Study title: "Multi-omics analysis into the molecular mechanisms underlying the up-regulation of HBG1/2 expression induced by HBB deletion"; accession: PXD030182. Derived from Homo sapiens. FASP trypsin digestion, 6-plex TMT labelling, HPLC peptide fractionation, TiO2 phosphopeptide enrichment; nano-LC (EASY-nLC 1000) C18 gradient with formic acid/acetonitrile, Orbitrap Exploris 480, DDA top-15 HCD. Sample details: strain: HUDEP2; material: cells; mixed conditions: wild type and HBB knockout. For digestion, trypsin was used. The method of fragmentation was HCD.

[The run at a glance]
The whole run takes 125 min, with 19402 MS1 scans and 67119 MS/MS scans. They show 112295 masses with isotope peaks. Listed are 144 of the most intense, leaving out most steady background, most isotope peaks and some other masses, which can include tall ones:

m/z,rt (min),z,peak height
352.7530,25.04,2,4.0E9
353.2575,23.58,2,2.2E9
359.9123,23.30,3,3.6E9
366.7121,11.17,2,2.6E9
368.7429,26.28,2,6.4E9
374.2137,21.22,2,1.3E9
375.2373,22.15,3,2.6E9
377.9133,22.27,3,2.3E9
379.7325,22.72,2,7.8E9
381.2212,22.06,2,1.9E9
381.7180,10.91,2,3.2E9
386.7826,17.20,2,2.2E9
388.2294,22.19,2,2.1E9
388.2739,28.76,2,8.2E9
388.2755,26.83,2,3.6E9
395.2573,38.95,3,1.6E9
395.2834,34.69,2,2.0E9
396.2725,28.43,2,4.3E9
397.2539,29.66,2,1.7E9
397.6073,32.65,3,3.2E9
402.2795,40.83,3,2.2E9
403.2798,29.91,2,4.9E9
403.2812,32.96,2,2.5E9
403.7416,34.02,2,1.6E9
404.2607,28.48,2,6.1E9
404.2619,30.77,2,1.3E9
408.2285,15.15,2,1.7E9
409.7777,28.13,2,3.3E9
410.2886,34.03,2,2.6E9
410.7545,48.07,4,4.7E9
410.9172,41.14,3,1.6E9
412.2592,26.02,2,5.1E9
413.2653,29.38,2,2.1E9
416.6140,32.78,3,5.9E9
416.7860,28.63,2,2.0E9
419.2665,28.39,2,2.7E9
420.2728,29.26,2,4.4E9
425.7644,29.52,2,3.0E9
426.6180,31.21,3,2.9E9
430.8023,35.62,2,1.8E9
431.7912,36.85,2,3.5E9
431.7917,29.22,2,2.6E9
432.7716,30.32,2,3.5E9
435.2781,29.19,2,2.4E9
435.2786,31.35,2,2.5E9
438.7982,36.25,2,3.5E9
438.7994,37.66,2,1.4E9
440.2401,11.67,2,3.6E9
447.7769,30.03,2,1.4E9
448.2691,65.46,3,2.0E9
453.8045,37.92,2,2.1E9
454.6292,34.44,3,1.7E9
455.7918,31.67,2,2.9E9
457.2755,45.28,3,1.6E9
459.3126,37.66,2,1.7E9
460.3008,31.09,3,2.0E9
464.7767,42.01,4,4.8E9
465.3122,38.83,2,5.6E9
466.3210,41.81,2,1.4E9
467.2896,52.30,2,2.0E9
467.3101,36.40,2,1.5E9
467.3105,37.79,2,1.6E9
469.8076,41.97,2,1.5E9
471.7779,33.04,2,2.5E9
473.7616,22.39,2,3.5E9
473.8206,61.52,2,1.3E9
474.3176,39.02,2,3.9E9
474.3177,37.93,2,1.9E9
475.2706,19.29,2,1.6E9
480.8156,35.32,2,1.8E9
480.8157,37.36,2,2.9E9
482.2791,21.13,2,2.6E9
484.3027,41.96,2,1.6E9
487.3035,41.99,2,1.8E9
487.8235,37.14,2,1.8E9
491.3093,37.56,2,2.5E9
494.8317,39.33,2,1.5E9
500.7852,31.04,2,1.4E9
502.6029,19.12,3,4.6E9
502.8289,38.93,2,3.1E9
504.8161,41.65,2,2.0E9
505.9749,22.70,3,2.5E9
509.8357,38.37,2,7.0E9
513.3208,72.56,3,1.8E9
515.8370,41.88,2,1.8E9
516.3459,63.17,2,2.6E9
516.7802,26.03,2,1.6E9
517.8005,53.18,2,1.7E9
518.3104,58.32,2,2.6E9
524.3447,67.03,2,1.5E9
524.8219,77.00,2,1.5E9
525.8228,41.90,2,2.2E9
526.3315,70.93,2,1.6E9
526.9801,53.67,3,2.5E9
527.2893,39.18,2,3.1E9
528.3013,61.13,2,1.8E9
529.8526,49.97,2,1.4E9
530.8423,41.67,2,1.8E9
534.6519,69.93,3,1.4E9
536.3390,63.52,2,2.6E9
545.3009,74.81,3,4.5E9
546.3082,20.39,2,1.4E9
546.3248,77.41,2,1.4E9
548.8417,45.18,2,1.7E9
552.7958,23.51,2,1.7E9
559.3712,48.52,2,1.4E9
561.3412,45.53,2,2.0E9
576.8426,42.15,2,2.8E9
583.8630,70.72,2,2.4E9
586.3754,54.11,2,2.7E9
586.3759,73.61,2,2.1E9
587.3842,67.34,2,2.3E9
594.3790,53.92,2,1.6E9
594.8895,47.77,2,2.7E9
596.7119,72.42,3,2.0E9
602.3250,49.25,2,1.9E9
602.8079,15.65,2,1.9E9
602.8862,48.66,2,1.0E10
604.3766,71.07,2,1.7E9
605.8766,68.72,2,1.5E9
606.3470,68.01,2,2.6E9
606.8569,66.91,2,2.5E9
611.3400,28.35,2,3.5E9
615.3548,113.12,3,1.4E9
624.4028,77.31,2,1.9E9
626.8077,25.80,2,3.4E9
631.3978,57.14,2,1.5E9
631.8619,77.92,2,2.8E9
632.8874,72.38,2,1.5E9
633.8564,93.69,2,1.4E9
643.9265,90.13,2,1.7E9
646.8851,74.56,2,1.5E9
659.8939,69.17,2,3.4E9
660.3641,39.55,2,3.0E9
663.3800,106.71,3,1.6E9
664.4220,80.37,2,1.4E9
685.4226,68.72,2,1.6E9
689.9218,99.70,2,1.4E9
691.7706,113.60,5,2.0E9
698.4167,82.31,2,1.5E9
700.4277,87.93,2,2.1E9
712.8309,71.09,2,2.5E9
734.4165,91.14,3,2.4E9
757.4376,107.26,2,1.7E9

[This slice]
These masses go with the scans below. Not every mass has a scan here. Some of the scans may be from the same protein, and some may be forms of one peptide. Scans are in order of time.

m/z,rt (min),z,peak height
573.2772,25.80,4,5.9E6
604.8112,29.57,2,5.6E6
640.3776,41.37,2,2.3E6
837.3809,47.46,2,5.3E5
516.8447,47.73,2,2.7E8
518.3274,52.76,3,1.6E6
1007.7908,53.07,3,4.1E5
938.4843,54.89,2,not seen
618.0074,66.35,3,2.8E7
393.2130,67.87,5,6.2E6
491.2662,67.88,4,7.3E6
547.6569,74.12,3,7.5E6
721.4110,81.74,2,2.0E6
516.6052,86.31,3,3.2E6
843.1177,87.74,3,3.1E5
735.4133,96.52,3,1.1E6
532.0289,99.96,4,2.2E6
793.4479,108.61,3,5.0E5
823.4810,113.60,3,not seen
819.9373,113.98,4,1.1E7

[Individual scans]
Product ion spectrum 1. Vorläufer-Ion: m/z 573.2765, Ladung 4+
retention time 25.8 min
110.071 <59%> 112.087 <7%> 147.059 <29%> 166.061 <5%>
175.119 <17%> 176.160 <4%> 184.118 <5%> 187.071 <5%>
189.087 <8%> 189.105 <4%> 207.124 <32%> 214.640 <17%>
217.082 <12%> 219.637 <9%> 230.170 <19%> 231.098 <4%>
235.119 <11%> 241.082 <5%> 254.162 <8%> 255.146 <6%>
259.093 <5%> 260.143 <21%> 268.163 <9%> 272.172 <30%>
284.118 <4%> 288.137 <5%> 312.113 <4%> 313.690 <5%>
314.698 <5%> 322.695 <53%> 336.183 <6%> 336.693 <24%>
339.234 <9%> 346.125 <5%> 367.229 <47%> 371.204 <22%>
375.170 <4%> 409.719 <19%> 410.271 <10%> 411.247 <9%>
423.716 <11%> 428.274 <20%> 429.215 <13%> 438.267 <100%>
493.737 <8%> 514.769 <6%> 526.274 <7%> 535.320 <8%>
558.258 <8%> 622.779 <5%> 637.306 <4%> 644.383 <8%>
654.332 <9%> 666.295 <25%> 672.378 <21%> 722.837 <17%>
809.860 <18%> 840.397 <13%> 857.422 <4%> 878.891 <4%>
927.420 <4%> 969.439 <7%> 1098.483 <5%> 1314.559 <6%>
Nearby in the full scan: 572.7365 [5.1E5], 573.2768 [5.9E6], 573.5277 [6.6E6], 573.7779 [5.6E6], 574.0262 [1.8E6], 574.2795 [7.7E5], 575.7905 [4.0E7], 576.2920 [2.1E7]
Fragment ions: 110.071 [immonium H] | 112.087 [immonium R-17] | 175.119 [y1] | 184.118 [b1^2] | 187.071 [int. EG] | 189.087 [int. SE-28] | 207.124 [int. PH-28] | 214.640 [y3^2] | 217.082 [int. SE] | 219.637 [b2^2] | 230.170 [cleaved tag] | 231.098 [int. EE-28] | 235.119 [int. PH] | 241.082 [int. EE-18] | 254.162 [y2-18] | 255.146 [y2-17] | 259.093 [int. EE] | 260.143 [int. C[+71.0371]L-28] | 268.163 [b3^2] | 272.172 [y2] | 284.118 [int. HC[+71.0371]-28] | 288.137 [int. C[+71.0371]L] | 312.113 [int. HC[+71.0371]] | 336.183 [y5^2] | 336.693 [b4^2] | 339.234 [a1] | 346.125 [int. SEE] | 367.229 [b1] | 375.170 [int. C[+71.0371]LS] | 410.271 [a2] | 411.247 [y3-17] | 423.716 [b5^2] | 428.274 [y3] | 429.215 [y7^2] | 438.267 [b2] | 493.737 [y8^2] | 514.769 [b7-18^2] | 526.274 [y4-17] | 535.320 [b3] | 558.258 [y9^2] | 622.779 [y10^2] | 644.383 [a4] | 654.332 [y5-17] | 666.295 [y11^2] | 672.378 [b4] | 722.837 [y12^2] | 809.860 [y13^2] | 840.397 [y7-17] | 857.422 [y7] | 969.439 [y8-17] | 1098.483 [y9-17] | 1314.559 [y11-17]
Match: [+229.1629]-HAPHC[+71.0371]LSEEEGEQDRPR
Confidence in the match: 90%

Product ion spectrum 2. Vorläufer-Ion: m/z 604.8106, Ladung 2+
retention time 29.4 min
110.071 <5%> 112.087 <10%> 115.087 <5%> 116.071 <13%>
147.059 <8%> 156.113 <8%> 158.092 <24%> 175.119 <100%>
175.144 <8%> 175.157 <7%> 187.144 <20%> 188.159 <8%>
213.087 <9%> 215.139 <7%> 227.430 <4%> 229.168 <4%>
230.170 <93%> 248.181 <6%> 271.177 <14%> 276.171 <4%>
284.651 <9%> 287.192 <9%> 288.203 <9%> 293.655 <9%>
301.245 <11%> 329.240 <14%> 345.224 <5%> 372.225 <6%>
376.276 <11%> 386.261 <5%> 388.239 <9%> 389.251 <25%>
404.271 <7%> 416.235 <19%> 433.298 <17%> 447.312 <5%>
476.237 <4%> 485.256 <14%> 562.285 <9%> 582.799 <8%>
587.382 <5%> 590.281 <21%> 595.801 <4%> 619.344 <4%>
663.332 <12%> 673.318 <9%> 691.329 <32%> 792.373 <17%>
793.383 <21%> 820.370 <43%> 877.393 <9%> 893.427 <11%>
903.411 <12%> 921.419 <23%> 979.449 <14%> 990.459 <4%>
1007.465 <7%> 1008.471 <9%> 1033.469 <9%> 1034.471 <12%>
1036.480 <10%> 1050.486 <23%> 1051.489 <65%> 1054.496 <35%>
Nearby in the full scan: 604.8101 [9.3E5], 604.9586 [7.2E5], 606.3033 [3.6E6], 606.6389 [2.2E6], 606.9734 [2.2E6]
Fragment ions: 112.087 [immonium R-17] | 158.092 [y1-17] | 175.119 [y1] | 187.144 [int. TL-28] | 215.139 [int. TL] | 230.170 [cleaved tag] | 271.177 [y2-17] | 287.192 [b1] | 288.203 [y2] | 372.225 [y3-17] | 388.239 [a2] | 389.251 [y3] | 416.235 [b2] | 562.285 [a3] | 590.281 [b3] | 595.801 [p-18^2] | 619.344 [y5] | 663.332 [a4] | 673.318 [b4-18] | 691.329 [b4] | 792.373 [a5] | 793.383 [y6] | 820.370 [b5] | 893.427 [a6] | 903.411 [b6-18] | 921.419 [b6]
Match: [+229.1629]-GEC[+71.0371]TETLR
Confidence in the match: 90%

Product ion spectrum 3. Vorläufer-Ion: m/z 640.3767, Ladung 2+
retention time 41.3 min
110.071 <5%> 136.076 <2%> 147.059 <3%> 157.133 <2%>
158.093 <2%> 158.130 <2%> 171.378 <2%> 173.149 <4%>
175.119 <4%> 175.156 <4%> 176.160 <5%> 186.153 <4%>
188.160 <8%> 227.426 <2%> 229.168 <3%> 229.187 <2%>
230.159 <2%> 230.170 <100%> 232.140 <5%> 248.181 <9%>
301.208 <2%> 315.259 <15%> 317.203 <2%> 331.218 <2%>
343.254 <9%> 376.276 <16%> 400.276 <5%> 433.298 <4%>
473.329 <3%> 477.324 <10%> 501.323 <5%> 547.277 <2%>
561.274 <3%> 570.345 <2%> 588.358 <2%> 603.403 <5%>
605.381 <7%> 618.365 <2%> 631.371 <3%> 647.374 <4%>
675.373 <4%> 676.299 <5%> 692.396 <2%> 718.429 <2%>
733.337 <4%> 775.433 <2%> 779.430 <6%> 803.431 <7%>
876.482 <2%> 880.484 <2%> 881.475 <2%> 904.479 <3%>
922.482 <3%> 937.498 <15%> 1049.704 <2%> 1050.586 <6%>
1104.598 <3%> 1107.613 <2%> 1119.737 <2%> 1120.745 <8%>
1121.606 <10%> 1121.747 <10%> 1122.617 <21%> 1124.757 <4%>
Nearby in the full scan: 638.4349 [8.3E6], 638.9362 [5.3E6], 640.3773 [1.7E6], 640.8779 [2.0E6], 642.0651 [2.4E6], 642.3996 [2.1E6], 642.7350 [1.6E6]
Fragment ions: 230.170 [cleaved tag] | 315.259 [a1] | 343.254 [b1] | 376.276 [y1] | 400.276 [b2] | 473.329 [a3] | 477.324 [y2] | 501.323 [b3] | 588.358 [y3-17] | 605.381 [y3] | 631.371 [p-18^2] | 647.374 [a4] | 675.373 [b4] | 775.433 [a5] | 779.430 [y4] | 803.431 [b5] | 876.482 [a6] | 880.484 [y5] | 904.479 [b6] | 937.498 [y6]
Match: [+229.1629]-IGTC[+71.0371]QTK[+229.1629]
Confidence in the match: 80%
Alternatives: [+229.1629]-LGTC[+71.0371]QTK[+229.1629], probability 10%
Leucine and isoleucine cannot be told apart here.
Likely co-fragmented peptide: (tmt)-SEDDGIGK(tmt)/2 at m/z 639.85, with 433.298 [y2] | 561.274 [b3] | 603.403 [y4] | 676.299 [b4] | 718.429 [y5]

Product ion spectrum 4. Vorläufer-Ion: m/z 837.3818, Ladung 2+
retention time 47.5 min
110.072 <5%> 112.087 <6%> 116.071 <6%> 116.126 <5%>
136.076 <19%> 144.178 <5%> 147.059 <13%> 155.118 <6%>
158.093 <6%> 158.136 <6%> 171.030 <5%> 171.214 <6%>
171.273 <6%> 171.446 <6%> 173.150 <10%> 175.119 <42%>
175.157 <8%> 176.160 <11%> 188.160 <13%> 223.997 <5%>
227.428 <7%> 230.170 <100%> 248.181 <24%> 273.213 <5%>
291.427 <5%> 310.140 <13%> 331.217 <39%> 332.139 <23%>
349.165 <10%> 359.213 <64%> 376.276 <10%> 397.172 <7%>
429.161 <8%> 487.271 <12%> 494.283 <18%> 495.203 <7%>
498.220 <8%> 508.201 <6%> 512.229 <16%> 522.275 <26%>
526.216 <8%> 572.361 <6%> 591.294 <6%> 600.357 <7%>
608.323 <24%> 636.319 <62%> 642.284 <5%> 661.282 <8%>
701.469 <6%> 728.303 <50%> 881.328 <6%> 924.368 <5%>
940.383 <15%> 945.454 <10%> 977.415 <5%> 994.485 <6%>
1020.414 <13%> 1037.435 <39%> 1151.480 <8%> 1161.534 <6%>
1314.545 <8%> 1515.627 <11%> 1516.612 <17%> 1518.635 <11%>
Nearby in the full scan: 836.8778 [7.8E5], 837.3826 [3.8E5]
Fragment ions: 112.087 [immonium R-17] | 136.076 [immonium Y] | 158.093 [y1-17] | 175.119 [y1] | 230.170 [cleaved tag] | 310.140 [int. PPD] | 331.217 [a1] | 332.139 [y2-17] | 349.165 [y2] | 359.213 [b1] | 397.172 [int. PPDS] | 429.161 [int. PDSE] | 494.283 [a2] | 495.203 [y3-17] | 512.229 [y3] | 522.275 [b2] | 526.216 [int. PPDSE] | 608.323 [a3] | 636.319 [b3] | 728.303 [y5] | 940.383 [y7] | 945.454 [b6] | 1020.414 [y8-17] | 1037.435 [y8] | 1151.480 [y9] | 1161.534 [b8] | 1314.545 [y10]
Match: [+229.1629]-EYNPPDSEYC[+71.0371]R at M+1
Confidence in the match: 90%

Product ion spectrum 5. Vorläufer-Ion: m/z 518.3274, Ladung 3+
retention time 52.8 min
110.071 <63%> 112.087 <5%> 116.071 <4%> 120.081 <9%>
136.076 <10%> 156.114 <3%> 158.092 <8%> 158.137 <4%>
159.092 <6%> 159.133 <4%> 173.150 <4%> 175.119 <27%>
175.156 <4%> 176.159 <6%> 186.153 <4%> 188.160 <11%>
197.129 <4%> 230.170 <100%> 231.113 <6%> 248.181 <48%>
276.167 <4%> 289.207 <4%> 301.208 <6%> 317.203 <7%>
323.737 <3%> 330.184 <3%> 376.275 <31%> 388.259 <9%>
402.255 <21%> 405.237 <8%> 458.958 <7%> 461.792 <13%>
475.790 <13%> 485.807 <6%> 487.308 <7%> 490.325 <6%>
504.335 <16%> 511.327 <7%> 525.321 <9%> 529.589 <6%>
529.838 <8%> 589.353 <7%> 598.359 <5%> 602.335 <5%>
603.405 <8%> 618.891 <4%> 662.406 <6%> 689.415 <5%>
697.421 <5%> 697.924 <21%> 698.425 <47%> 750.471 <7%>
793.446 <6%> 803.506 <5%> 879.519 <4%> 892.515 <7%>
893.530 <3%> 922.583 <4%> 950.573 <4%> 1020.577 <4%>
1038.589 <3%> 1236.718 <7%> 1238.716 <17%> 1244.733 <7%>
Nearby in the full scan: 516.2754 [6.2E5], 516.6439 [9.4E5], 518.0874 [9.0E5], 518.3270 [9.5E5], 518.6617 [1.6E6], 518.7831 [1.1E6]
Fragment ions: 120.081 [immonium F] | 230.170 [cleaved tag] | 289.207 [a1] | 317.203 [b1] | 376.275 [y1] | 402.255 [b3^2] | 475.790 [b4^2] | 487.308 [y2-17] | 504.335 [y2] | 525.321 [b5^2] | 589.353 [b6^2] | 603.405 [y3] | 618.891 [y6^2] | 750.471 [y4] | 803.506 [b3] | 879.519 [y5] | 922.583 [a4] | 950.573 [b4]
Match: (tmt)-SK(tmt)EFVQK(tmt)
Confidence in the match: 99%

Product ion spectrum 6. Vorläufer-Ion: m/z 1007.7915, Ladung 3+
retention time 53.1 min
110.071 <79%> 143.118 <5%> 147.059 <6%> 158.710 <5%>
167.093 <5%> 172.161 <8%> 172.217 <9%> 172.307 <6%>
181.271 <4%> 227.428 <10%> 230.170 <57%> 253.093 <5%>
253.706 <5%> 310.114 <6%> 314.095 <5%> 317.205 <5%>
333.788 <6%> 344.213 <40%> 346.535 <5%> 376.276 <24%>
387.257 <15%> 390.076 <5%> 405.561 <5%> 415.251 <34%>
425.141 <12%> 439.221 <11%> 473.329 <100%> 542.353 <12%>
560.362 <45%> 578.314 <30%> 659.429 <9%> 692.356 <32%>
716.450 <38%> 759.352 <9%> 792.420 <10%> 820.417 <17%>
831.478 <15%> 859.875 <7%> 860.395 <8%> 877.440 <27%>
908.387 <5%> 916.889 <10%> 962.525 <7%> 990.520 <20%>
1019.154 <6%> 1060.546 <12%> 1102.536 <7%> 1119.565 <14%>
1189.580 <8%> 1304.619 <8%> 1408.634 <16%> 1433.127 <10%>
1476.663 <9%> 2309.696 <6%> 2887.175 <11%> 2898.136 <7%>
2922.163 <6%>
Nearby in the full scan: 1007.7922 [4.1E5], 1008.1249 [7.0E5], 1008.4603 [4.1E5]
Fragment ions: 110.071 [immonium H] | 230.170 [cleaved tag] | 253.093 [int. DH] | 310.114 [int. DHG] | 344.213 [b1] | 376.276 [y1] | 387.257 [a2] | 415.251 [b2] | 425.141 [int. DHGD] | 473.329 [y2] | 542.353 [y3-18] | 560.362 [y3] | 578.314 [b3] | 659.429 [y4] | 692.356 [b4] | 716.450 [y5] | 792.420 [a5] | 820.417 [b5] | 831.478 [y6] | 877.440 [b6] | 916.889 [b14^2] | 962.525 [a7] | 990.520 [b7] | 1060.546 [y9] | 1102.536 [b8-17] | 1119.565 [b8] | 1189.580 [y10] | 1304.619 [y11] | 1408.634 [b10] | 1476.663 [y13]
Match: [+229.1629]-NAYNQGLEC[+71.0371]DHGDDEGGDDGVSPK[+229.1629]
Confidence in the match: 90%

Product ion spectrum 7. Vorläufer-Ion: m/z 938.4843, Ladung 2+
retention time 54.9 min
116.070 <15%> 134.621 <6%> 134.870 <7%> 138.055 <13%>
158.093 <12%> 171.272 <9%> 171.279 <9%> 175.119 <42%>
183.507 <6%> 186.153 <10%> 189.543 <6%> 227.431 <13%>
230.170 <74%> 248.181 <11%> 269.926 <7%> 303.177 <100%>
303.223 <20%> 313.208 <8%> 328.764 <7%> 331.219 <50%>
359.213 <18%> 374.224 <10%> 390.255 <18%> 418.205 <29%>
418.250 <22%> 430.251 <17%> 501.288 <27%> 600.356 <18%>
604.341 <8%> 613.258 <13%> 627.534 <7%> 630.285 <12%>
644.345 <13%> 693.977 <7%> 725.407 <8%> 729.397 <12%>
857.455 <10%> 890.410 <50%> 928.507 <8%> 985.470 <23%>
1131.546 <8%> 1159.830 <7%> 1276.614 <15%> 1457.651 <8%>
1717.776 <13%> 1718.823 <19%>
Fragment ions: 158.093 [y1-17] | 175.119 [y1] | 230.170 [cleaved tag] | 303.177 [y3] | 331.219 [a1] | 359.213 [b1] | 430.251 [b2] | 501.288 [b3] | 600.356 [b4] | 604.341 [y6] | 729.397 [b5] | 857.455 [b6] | 1276.614 [y12]
Match: (tmt)-EAAVEQAQSETSLGAR
Confidence in the match: 99%

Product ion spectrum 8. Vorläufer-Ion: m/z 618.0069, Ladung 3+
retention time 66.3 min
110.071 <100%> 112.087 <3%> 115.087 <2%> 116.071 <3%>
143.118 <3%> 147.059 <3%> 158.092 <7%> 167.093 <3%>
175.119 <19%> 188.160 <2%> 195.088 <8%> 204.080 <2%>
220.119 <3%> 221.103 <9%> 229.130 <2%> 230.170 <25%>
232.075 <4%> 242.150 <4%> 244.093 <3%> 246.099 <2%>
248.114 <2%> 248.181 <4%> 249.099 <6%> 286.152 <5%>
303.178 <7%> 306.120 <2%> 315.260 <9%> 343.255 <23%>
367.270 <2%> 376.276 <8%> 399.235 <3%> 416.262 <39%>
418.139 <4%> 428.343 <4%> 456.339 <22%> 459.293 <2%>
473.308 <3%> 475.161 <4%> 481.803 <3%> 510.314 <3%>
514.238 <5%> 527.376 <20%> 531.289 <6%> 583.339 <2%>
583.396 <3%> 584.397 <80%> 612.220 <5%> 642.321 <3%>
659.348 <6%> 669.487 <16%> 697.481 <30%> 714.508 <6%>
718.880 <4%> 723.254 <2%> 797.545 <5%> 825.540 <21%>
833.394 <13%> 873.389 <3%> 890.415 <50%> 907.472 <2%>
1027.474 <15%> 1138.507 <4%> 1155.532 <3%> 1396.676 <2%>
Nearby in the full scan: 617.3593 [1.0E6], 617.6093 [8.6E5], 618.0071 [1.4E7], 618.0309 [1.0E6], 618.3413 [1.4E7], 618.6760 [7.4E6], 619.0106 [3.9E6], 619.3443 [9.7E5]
Fragment ions: 110.071 [immonium H] | 112.087 [immonium R-17] | 158.092 [y1-17] | 167.093 [int. HG-28] | 175.119 [y1] | 195.088 [int. HG] | 204.080 [int. GC[+71.0371]-28] | 229.130 [y2-17] | 230.170 [cleaved tag] | 232.075 [int. GC[+71.0371]] | 242.150 [int. IQ] | 244.093 [int. QD] | 286.152 [y3-17] | 303.178 [y3] | 315.260 [a1] | 343.255 [b1] | 399.235 [y4-17] | 416.262 [y4] | 418.139 [int. C[+71.0371]QD] | 428.343 [a2] | 456.339 [b2] | 475.161 [int. GC[+71.0371]QD] | 481.803 [b7^2] | 510.314 [b8^2] | 514.238 [y9^2] | 527.376 [b3] | 531.289 [y5] | 584.397 [b4] | 642.321 [y6-17] | 659.348 [y6] | 669.487 [a5] | 697.481 [b5] | 718.880 [b11^2] | 797.545 [a6] | 825.540 [b6] | 833.394 [y7] | 873.389 [y8-17] | 890.415 [y8] | 1027.474 [y9] | 1138.507 [y10-17] | 1155.532 [y10] | 1396.676 [y13]
Match: [+229.1629]-LIAGIQHGC[+71.0371]QDIGAR
Confidence in the match: 90%

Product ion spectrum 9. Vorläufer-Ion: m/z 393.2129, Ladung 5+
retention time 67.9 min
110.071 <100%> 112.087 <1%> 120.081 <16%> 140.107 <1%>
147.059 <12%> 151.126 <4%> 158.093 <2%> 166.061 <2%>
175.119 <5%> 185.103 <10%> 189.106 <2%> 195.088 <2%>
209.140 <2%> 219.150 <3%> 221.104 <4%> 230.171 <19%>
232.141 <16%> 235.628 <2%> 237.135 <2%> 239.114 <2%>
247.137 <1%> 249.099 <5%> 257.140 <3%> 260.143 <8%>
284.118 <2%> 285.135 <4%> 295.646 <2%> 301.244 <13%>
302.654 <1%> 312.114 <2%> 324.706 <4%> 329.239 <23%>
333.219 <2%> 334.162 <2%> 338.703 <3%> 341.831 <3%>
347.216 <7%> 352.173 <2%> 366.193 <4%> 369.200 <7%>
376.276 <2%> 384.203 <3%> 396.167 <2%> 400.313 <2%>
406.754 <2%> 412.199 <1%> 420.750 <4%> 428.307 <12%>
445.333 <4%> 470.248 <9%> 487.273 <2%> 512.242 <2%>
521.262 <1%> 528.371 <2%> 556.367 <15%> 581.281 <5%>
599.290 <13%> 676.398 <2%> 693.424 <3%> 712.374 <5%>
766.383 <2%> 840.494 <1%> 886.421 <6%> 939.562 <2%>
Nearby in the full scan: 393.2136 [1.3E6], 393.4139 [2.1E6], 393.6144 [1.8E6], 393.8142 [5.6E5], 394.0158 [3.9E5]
Fragment ions: 110.071 [immonium H] | 112.087 [immonium R-17] | 120.081 [immonium F] | 158.093 [y1-17] | 175.119 [y1] | 185.103 [y3^2] | 195.088 [int. HG] | 209.140 [int. VH-28] | 221.104 [int. TH-18] | 230.171 [cleaved tag] | 232.141 [y2] | 235.628 [y4^2] | 237.135 [int. VH] | 239.114 [int. TH] | 257.140 [int. HF-28] | 284.118 [int. HC[+71.0371]-28] | 285.135 [int. HF] | 301.244 [a1] | 312.114 [int. HC[+71.0371]] | 329.239 [b1] | 338.703 [b4-17^2] | 341.831 [y8^3] | 347.216 [b4^2] | 352.173 [y3-17] | 369.200 [y3] | 384.203 [int. HFV] | 400.313 [a2] | 420.750 [b5^2] | 428.307 [b2] | 470.248 [y4] | 512.242 [y8^2] | 521.262 [int. HFVH] | 528.371 [a3] | 556.367 [b3] | 581.281 [y5-18] | 599.290 [y5] | 676.398 [b4-17] | 693.424 [b4] | 712.374 [y6] | 840.494 [b5] | 886.421 [y7] | 939.562 [b6]
Match: [+229.1629]-VVQHFVHC[+71.0371]IETHGR
Confidence in the match: 90%

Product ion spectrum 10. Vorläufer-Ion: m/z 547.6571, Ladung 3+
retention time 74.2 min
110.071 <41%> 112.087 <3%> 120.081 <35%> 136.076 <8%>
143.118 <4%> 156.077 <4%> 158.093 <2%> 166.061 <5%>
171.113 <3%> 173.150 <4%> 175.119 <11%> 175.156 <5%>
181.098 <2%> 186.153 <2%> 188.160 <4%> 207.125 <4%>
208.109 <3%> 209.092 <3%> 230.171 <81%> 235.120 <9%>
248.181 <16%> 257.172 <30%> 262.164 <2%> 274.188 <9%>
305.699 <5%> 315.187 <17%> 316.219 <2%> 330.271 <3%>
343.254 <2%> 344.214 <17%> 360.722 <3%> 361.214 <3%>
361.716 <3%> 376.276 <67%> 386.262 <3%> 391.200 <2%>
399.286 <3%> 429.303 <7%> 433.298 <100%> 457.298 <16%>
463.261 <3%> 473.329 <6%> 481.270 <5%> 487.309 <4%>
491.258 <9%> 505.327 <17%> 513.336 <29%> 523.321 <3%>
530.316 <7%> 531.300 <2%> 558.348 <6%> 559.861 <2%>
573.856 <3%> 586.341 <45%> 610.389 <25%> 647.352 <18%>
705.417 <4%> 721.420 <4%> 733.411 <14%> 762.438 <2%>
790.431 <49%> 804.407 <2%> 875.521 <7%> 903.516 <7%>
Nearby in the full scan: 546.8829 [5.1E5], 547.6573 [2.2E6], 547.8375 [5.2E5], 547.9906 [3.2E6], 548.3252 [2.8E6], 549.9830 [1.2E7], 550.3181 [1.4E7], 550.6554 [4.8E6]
Fragment ions: 110.071 [immonium H] | 120.081 [immonium F] | 143.118 [int. GL-28] | 171.113 [int. GL] | 207.125 [int. PH-28] | 230.171 [cleaved tag] | 235.120 [int. PH] | 257.172 [y2^2] | 305.699 [y3^2] | 316.219 [a1] | 344.214 [b1] | 361.214 [y4-17^2] | 376.276 [y1] | 429.303 [a2] | 457.298 [b2] | 513.336 [y2] | 558.348 [a3] | 586.341 [b3] | 610.389 [y3] | 705.417 [a4] | 721.420 [y4-17] | 733.411 [b4] | 762.438 [a5] | 790.431 [b5] | 875.521 [a6] | 903.516 [b6]
Match: (tmt)-NLEFGLQPHK(tmt)
Confidence in the match: 99%

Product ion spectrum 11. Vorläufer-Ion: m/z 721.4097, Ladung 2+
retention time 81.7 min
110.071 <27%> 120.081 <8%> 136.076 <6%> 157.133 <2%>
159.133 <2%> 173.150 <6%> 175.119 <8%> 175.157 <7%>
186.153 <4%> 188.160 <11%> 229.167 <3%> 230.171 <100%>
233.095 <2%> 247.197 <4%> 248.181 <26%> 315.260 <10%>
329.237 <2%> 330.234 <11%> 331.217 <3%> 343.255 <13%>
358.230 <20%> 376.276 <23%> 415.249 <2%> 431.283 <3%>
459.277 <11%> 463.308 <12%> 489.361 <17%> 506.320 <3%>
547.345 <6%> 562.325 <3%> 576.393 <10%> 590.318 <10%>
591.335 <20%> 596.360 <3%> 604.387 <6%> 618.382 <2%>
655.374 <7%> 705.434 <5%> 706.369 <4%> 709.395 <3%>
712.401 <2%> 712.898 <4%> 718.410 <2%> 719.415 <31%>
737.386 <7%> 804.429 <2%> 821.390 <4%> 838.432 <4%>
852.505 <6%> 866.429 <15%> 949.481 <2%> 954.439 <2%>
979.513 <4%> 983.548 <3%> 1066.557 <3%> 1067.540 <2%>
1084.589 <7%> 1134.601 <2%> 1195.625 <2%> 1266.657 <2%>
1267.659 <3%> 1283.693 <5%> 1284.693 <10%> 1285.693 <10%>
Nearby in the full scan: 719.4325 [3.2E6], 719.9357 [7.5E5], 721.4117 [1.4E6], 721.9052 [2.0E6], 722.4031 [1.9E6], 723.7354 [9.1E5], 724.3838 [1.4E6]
Fragment ions: 120.081 [immonium F] | 230.171 [cleaved tag] | 330.234 [a1] | 358.230 [b1] | 376.276 [y1] | 431.283 [a2] | 459.277 [b2] | 463.308 [y2] | 562.325 [a3] | 576.393 [y3] | 590.318 [b3] | 705.434 [y4] | 709.395 [a4] | 712.401 [p-18^2] | 712.898 [p-17^2] | 737.386 [b4] | 838.432 [a5] | 852.505 [y5] | 866.429 [b5] | 979.513 [b6] | 983.548 [y6] | 1084.589 [y7]
Match: (tmt)-QTMFELSK(tmt)
Confidence in the match: 99%

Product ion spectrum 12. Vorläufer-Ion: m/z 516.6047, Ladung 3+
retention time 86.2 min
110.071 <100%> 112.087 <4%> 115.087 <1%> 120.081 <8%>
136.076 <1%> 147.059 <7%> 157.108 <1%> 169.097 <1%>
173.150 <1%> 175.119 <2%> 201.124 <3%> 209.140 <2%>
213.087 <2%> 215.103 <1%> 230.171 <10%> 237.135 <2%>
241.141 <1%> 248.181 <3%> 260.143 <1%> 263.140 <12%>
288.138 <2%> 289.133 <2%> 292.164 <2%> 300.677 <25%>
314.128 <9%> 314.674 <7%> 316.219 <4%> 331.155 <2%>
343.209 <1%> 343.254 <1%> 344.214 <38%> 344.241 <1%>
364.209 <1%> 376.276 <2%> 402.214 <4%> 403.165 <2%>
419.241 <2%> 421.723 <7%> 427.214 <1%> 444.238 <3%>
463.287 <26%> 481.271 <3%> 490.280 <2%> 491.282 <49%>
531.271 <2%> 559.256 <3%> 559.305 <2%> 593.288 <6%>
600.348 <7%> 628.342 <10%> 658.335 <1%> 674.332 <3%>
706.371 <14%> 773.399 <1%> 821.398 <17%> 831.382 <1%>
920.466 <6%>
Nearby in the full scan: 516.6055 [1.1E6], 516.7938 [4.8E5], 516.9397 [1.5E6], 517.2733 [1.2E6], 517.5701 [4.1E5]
Fragment ions: 110.071 [immonium H] | 112.087 [immonium R-17] | 120.081 [immonium F] | 209.140 [int. HV-28] | 215.103 [int. VD] | 230.171 [cleaved tag] | 237.135 [int. HV] | 260.143 [int. LC[+71.0371]-28] | 263.140 [y2] | 288.138 [int. LC[+71.0371]] | 314.674 [b3^2] | 316.219 [a1] | 331.155 [int. C[+71.0371]R] | 344.214 [b1] | 364.209 [b4^2] | 402.214 [y3-17] | 403.165 [int. DLC[+71.0371]] | 419.241 [y3] | 421.723 [b5^2] | 444.238 [int. LC[+71.0371]R] | 463.287 [a2] | 491.282 [b2] | 593.288 [y4] | 600.348 [a3] | 628.342 [b3] | 706.371 [y5] | 821.398 [y6] | 920.466 [y7]
Match: [+229.1629]-NFHVDLC[+71.0371]RPF
Confidence in the match: 90%

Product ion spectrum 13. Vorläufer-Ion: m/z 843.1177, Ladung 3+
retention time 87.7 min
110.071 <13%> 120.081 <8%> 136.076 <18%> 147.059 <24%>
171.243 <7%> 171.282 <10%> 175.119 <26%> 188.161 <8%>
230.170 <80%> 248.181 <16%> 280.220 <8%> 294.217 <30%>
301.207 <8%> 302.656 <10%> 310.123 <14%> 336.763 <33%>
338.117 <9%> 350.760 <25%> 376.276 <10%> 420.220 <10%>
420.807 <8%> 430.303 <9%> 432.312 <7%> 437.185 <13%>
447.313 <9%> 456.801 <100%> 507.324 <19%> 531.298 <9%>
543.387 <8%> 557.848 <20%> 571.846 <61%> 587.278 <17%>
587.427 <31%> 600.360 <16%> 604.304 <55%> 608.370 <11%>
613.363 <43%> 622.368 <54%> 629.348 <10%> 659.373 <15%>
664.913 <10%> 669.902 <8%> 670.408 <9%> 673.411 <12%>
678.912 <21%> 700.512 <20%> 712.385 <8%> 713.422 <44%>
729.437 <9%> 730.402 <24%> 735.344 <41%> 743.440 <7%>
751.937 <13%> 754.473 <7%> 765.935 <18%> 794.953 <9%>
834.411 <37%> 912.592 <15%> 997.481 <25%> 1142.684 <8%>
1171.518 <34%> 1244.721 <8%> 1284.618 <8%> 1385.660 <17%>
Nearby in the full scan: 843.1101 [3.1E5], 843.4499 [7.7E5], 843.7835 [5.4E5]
Fragment ions: 136.076 [immonium Y] | 175.119 [y1] | 230.170 [cleaved tag] | 294.217 [b1^2] | 302.656 [y6^2] | 310.123 [int. C[+71.0371]Y-28] | 338.117 [int. C[+71.0371]Y] | 350.760 [b2^2] | 420.220 [y4] | 437.185 [int. C[+71.0371]YV] | 456.801 [b4^2] | 507.324 [b5^2] | 571.846 [b6^2] | 587.278 [y6-17] | 587.427 [b1] | 604.304 [y6] | 613.363 [b7-18^2] | 622.368 [b7^2] | 669.902 [b8-18^2] | 670.408 [b8-18^2 isotope] | 678.912 [b8^2] | 700.512 [b2] | 735.344 [y7] | 765.935 [b9^2] | 834.411 [y8] | 912.592 [b4] | 997.481 [y9] | 1142.684 [b6] | 1171.518 [y10] | 1284.618 [y11] | 1385.660 [y12]
Match: [+229.1629]-K[+229.1629]IPDTETLC[+71.0371]YVMPSSSAR
Confidence in the match: 90%

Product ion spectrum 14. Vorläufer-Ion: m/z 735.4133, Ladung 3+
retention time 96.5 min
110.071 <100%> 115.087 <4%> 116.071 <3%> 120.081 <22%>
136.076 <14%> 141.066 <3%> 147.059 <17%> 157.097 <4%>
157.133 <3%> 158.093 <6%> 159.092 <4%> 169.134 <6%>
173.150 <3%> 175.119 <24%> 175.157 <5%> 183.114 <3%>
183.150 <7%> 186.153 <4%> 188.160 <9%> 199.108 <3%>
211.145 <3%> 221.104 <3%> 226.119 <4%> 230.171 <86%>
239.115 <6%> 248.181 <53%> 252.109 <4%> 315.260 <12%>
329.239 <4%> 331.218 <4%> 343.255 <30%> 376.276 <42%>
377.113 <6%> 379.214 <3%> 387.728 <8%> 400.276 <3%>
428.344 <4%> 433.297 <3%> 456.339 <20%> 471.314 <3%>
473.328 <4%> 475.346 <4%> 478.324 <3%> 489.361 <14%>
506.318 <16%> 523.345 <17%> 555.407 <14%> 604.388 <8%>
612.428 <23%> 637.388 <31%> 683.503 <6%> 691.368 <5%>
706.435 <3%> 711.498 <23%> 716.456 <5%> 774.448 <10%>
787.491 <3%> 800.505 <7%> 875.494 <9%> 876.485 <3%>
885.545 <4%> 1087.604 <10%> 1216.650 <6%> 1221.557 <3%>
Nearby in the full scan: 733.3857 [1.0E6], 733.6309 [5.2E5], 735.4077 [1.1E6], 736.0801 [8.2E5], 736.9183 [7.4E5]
Fragment ions: 110.071 [immonium H] | 120.081 [immonium F] | 157.097 [int. VG] | 221.104 [int. TH-18] | 230.171 [cleaved tag] | 239.115 [int. TH] | 252.109 [int. HN] | 315.260 [a1] | 343.255 [b1] | 376.276 [y1] | 377.113 [int. C[+71.0371]SD] | 379.214 [y4-17^2] | 387.728 [y4^2] | 428.344 [a2] | 456.339 [b2] | 506.318 [y2-17] | 523.345 [y2] | 555.407 [b3] | 612.428 [b4] | 637.388 [y3] | 683.503 [a5] | 711.498 [b5] | 774.448 [y4] | 875.494 [y5] | 885.545 [b6] | 1087.604 [b8] | 1216.650 [b9]
Match: [+229.1629]-LIVGVC[+71.0371]SDELTHNFK[+229.1629]
Confidence in the match: 90%

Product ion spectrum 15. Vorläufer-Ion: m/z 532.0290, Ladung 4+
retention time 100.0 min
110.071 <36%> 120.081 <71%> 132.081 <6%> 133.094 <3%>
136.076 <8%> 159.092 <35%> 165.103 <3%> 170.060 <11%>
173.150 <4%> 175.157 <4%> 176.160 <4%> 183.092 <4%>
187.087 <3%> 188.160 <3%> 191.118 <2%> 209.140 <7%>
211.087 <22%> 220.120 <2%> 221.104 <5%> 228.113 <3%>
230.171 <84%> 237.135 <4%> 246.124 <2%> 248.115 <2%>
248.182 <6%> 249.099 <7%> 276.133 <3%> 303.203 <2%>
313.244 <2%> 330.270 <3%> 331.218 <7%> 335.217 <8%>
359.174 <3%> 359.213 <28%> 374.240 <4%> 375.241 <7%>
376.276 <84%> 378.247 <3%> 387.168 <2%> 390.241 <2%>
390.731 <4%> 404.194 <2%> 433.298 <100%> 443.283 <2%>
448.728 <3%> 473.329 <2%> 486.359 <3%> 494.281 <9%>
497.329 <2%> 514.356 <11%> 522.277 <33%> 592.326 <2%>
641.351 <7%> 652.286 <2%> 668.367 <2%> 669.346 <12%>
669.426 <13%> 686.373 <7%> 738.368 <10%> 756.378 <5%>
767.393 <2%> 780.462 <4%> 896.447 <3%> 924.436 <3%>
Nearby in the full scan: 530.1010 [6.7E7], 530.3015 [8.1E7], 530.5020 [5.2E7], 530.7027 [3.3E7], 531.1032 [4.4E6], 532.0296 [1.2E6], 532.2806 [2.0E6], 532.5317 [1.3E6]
Fragment ions: no ion series assigned
Match: unknown

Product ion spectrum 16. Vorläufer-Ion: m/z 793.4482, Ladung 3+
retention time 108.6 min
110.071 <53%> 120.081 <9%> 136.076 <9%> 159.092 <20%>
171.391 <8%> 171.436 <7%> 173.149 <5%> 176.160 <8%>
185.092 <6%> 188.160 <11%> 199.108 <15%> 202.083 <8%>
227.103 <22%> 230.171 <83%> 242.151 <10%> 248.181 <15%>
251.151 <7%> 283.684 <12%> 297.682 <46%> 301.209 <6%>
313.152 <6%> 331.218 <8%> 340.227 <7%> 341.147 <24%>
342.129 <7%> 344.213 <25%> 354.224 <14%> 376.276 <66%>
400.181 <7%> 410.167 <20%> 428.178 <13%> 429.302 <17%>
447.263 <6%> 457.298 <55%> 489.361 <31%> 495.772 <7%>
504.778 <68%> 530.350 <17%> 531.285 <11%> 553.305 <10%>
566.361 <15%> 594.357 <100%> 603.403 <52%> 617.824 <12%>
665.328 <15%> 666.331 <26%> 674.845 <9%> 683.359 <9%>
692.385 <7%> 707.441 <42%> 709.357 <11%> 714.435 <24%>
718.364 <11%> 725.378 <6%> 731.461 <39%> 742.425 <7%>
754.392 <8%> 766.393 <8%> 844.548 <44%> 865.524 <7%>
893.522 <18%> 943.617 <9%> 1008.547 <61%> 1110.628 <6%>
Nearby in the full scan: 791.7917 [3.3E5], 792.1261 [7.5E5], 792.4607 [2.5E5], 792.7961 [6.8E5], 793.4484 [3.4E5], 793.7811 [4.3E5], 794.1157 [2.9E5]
Fragment ions: 110.071 [immonium H] | 159.092 [immonium W] | 199.108 [int. PE-28] | 202.083 [int. NS] | 227.103 [int. PE] | 230.171 [cleaved tag] | 242.151 [int. LQ] | 251.151 [int. IH] | 297.682 [b3^2] | 341.147 [int. PEN] | 342.129 [int. DPE] | 344.213 [b1] | 354.224 [b4^2] | 376.276 [y1] | 428.178 [int. PENS] | 429.302 [a2] | 447.263 [b5^2] | 457.298 [b2] | 489.361 [y2] | 495.772 [b6-18^2] | 504.778 [b6^2] | 553.305 [b7^2] | 566.361 [a3] | 594.357 [b3] | 603.403 [y3] | 617.824 [b8^2] | 666.331 [b9-17^2] | 674.845 [b9^2] | 707.441 [b4] | 709.357 [b10-18^2] | 714.435 [y4-17] | 718.364 [b10^2] | 731.461 [y4] | 844.548 [y5] | 865.524 [a5] | 893.522 [b5] | 943.617 [y6] | 1008.547 [b6]
Match: (tmt)-NIHLWDPENSVLQNLK(tmt)
Confidence in the match: 99%

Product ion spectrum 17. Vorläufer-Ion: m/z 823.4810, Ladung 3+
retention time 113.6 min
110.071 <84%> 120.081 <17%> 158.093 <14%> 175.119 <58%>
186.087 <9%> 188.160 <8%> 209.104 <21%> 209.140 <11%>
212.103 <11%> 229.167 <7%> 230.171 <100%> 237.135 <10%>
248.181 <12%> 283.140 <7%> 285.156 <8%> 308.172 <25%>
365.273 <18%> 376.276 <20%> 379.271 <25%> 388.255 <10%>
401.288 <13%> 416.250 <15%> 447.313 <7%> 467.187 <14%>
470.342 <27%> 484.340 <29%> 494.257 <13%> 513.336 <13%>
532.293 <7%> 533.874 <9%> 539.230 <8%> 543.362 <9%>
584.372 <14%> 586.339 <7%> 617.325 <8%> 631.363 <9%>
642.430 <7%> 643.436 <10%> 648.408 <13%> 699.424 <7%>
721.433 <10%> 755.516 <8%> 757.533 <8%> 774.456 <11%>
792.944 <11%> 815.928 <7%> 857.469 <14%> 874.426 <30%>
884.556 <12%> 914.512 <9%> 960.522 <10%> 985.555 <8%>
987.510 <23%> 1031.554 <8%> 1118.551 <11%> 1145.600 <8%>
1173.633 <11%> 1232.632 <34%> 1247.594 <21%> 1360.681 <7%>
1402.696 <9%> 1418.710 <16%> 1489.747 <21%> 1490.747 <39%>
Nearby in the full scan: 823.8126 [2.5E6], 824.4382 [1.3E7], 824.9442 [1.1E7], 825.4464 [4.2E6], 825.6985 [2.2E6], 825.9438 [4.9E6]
Fragment ions: 158.093 [y1-17] | 175.119 [y1] | 230.171 [cleaved tag] | 379.271 [b3^2] | 484.340 [b5^2] | 533.874 [b6^2] | 543.362 [y5] | 642.430 [y6] | 648.408 [b8^2] | 755.516 [y7] | 757.533 [b3] | 792.944 [b10^2] | 857.469 [b11^2] | 884.556 [y8] | 1173.633 [y10] | 1402.696 [y12]
Match: [+229.1629]-GK[+229.1629]LPIVNDC[+71.0371]DELVAIIAR
Confidence in the match: 90%

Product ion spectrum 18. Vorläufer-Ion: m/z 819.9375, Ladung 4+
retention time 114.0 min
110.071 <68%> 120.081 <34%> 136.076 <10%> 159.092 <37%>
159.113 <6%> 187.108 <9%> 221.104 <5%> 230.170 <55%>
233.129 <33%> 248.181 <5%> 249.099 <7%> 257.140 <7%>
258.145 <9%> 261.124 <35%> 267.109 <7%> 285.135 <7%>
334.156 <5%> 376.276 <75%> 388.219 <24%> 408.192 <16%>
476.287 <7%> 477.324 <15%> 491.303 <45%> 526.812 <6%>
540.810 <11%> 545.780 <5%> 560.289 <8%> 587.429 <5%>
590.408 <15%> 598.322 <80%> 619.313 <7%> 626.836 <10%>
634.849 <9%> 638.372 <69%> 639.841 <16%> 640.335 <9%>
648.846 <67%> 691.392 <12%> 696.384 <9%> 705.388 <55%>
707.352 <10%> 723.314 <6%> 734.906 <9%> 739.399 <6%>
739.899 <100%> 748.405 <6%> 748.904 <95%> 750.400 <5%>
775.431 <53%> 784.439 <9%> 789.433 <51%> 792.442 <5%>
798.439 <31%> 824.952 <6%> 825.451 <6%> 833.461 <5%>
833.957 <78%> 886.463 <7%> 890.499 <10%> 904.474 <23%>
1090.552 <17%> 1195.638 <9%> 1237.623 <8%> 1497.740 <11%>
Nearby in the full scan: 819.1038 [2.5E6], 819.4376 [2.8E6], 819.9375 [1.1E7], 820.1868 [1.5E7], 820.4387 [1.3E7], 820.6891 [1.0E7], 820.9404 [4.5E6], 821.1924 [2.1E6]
Fragment ions: 110.071 [immonium H] | 120.081 [immonium F] | 136.076 [immonium Y] | 159.092 [immonium W] | 159.113 [int. SV-28] | 187.108 [int. SV] | 230.170 [cleaved tag] | 233.129 [int. PY-28] | 249.099 [int. EH-18] | 257.140 [int. HF-28] | 258.145 [int. SVA] | 261.124 [int. PY] | 267.109 [int. EH] | 285.135 [int. HF] | 334.156 [int. FW] | 376.276 [y1] | 388.219 [y4^2] | 408.192 [int. PYF] | 476.287 [b4^2] | 491.303 [y2] | 540.810 [b5^2] | 545.780 [y6^2] | 587.429 [b1] | 598.322 [b6^2] | 619.313 [y7^2] | 638.372 [y3] | 639.841 [b7-18^2] | 640.335 [b7-17^2] | 648.846 [b7^2] | 696.384 [b8-18^2] | 705.388 [b8^2] | 723.314 [int. PYFWE] | 739.899 [b9-18^2] | 748.904 [b9^2] | 775.431 [y4] | 789.433 [b10-18^2] | 798.439 [b10^2] | 824.952 [b11-18^2] | 825.451 [b11-17^2] | 833.957 [b11^2] | 886.463 [y5-18] | 890.499 [b12^2] | 904.474 [y5] | 1090.552 [y6] | 1195.638 [b6] | 1237.623 [y7] | 1497.740 [y9]
Match: (tmt)-K(tmt)YSNEDTLSVALPYFWEHFDK(tmt)
Confidence in the match: 99%

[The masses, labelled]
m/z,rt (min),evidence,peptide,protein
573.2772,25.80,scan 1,[+229.1629]-HAPHC[+71.0371]LSEEEGEQDRPR,DNAJB6 (or a close relative)
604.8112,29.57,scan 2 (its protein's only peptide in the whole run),[+229.1629]-GEC[+71.0371]TETLR,MACO1 (rests on one peptide)
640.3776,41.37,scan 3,[+229.1629]-IGTC[+71.0371]QTK[+229.1629] (I or L uncertain),ITPR2 (or a close relative)
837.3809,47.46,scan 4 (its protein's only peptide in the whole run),[+229.1629]-EYNPPDSEYC[+71.0371]R at M+1,KAT2A (rests on one peptide)
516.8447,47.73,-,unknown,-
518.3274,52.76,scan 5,(tmt)-SK(tmt)EFVQK(tmt),PCYT1A
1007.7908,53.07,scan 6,[+229.1629]-NAYNQGLEC[+71.0371]DHGDDEGGDDGVSPK[+229.1629],ITPR2
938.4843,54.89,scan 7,(tmt)-EAAVEQAQSETSLGAR,DNAJB6
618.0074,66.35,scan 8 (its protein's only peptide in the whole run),[+229.1629]-LIAGIQHGC[+71.0371]QDIGAR,IMPDH1 (rests on one peptide)
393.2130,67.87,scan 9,[+229.1629]-VVQHFVHC[+71.0371]IETHGR,ITPR2 (or a close relative)
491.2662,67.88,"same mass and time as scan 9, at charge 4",[+229.1629]-VVQHFVHC[+71.0371]IETHGR,ITPR2 (or a close relative)
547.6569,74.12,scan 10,(tmt)-NLEFGLQPHK(tmt),TDG
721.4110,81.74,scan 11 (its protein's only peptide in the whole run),(tmt)-QTMFELSK(tmt),KAT2A (rests on one peptide)
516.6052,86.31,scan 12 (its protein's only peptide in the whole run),[+229.1629]-NFHVDLC[+71.0371]RPF,MACO1 (rests on one peptide)
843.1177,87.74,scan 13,[+229.1629]-K[+229.1629]IPDTETLC[+71.0371]YVMPSSSAR,TDG
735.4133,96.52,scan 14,[+229.1629]-LIVGVC[+71.0371]SDELTHNFK[+229.1629],PCYT1A
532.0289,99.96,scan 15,unknown,-
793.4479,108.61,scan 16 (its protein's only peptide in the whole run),(tmt)-NIHLWDPENSVLQNLK(tmt),FANCL (rests on one peptide)
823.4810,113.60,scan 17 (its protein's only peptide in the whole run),[+229.1629]-GK[+229.1629]LPIVNDC[+71.0371]DELVAIIAR,IMPDH1 (rests on one peptide)
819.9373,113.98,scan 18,(tmt)-K(tmt)YSNEDTLSVALPYFWEHFDK(tmt),EEF1G

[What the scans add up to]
- Scans 1 and 7: 2 peptides of Isoform C of DnaJ homolog subfamily B member 6 (DNAJB6, O75190-3). These scans cover residues 271-287 and 304-319 of its 325 residues. 1 of the peptides could also come from a close relative.
- Scans 2 and 12: 2 peptides of Macoilin (MACO1, Q8N5G2). These scans cover residues 145-154 and 500-507 of its 664 residues.
- Scans 3, 6 and 9: 3 peptides of Inositol 1,4,5-trisphosphate-gated calcium channel ITPR2 (ITPR2, Q14571). These scans cover residues 417-423, 1292-1305 and 2079-2102 of its 2701 residues. 2 of the peptides could also come from a close relative.
- Scans 4 and 11: 2 peptides of Histone acetyltransferase KAT2A (KAT2A, Q92830). These scans cover residues 252-259 and 806-816 of its 837 residues.
- Scans 5 and 14: 2 peptides of Choline-phosphate cytidylyltransferase A (PCYT1A, P49585). These scans cover residues 108-122 and 260-266 of its 367 residues.
- Scans 8 and 17: 2 peptides of Inosine-5'-monophosphate dehydrogenase 1 (IMPDH1, P20839). These scans cover residues 207-224 and 460-474 of its 514 residues.
- Scans 10 and 13: 2 peptides of G/T mismatch-specific thymine DNA glycosylase (TDG, Q13569). These scans cover residues 249-275 of its 410 residues.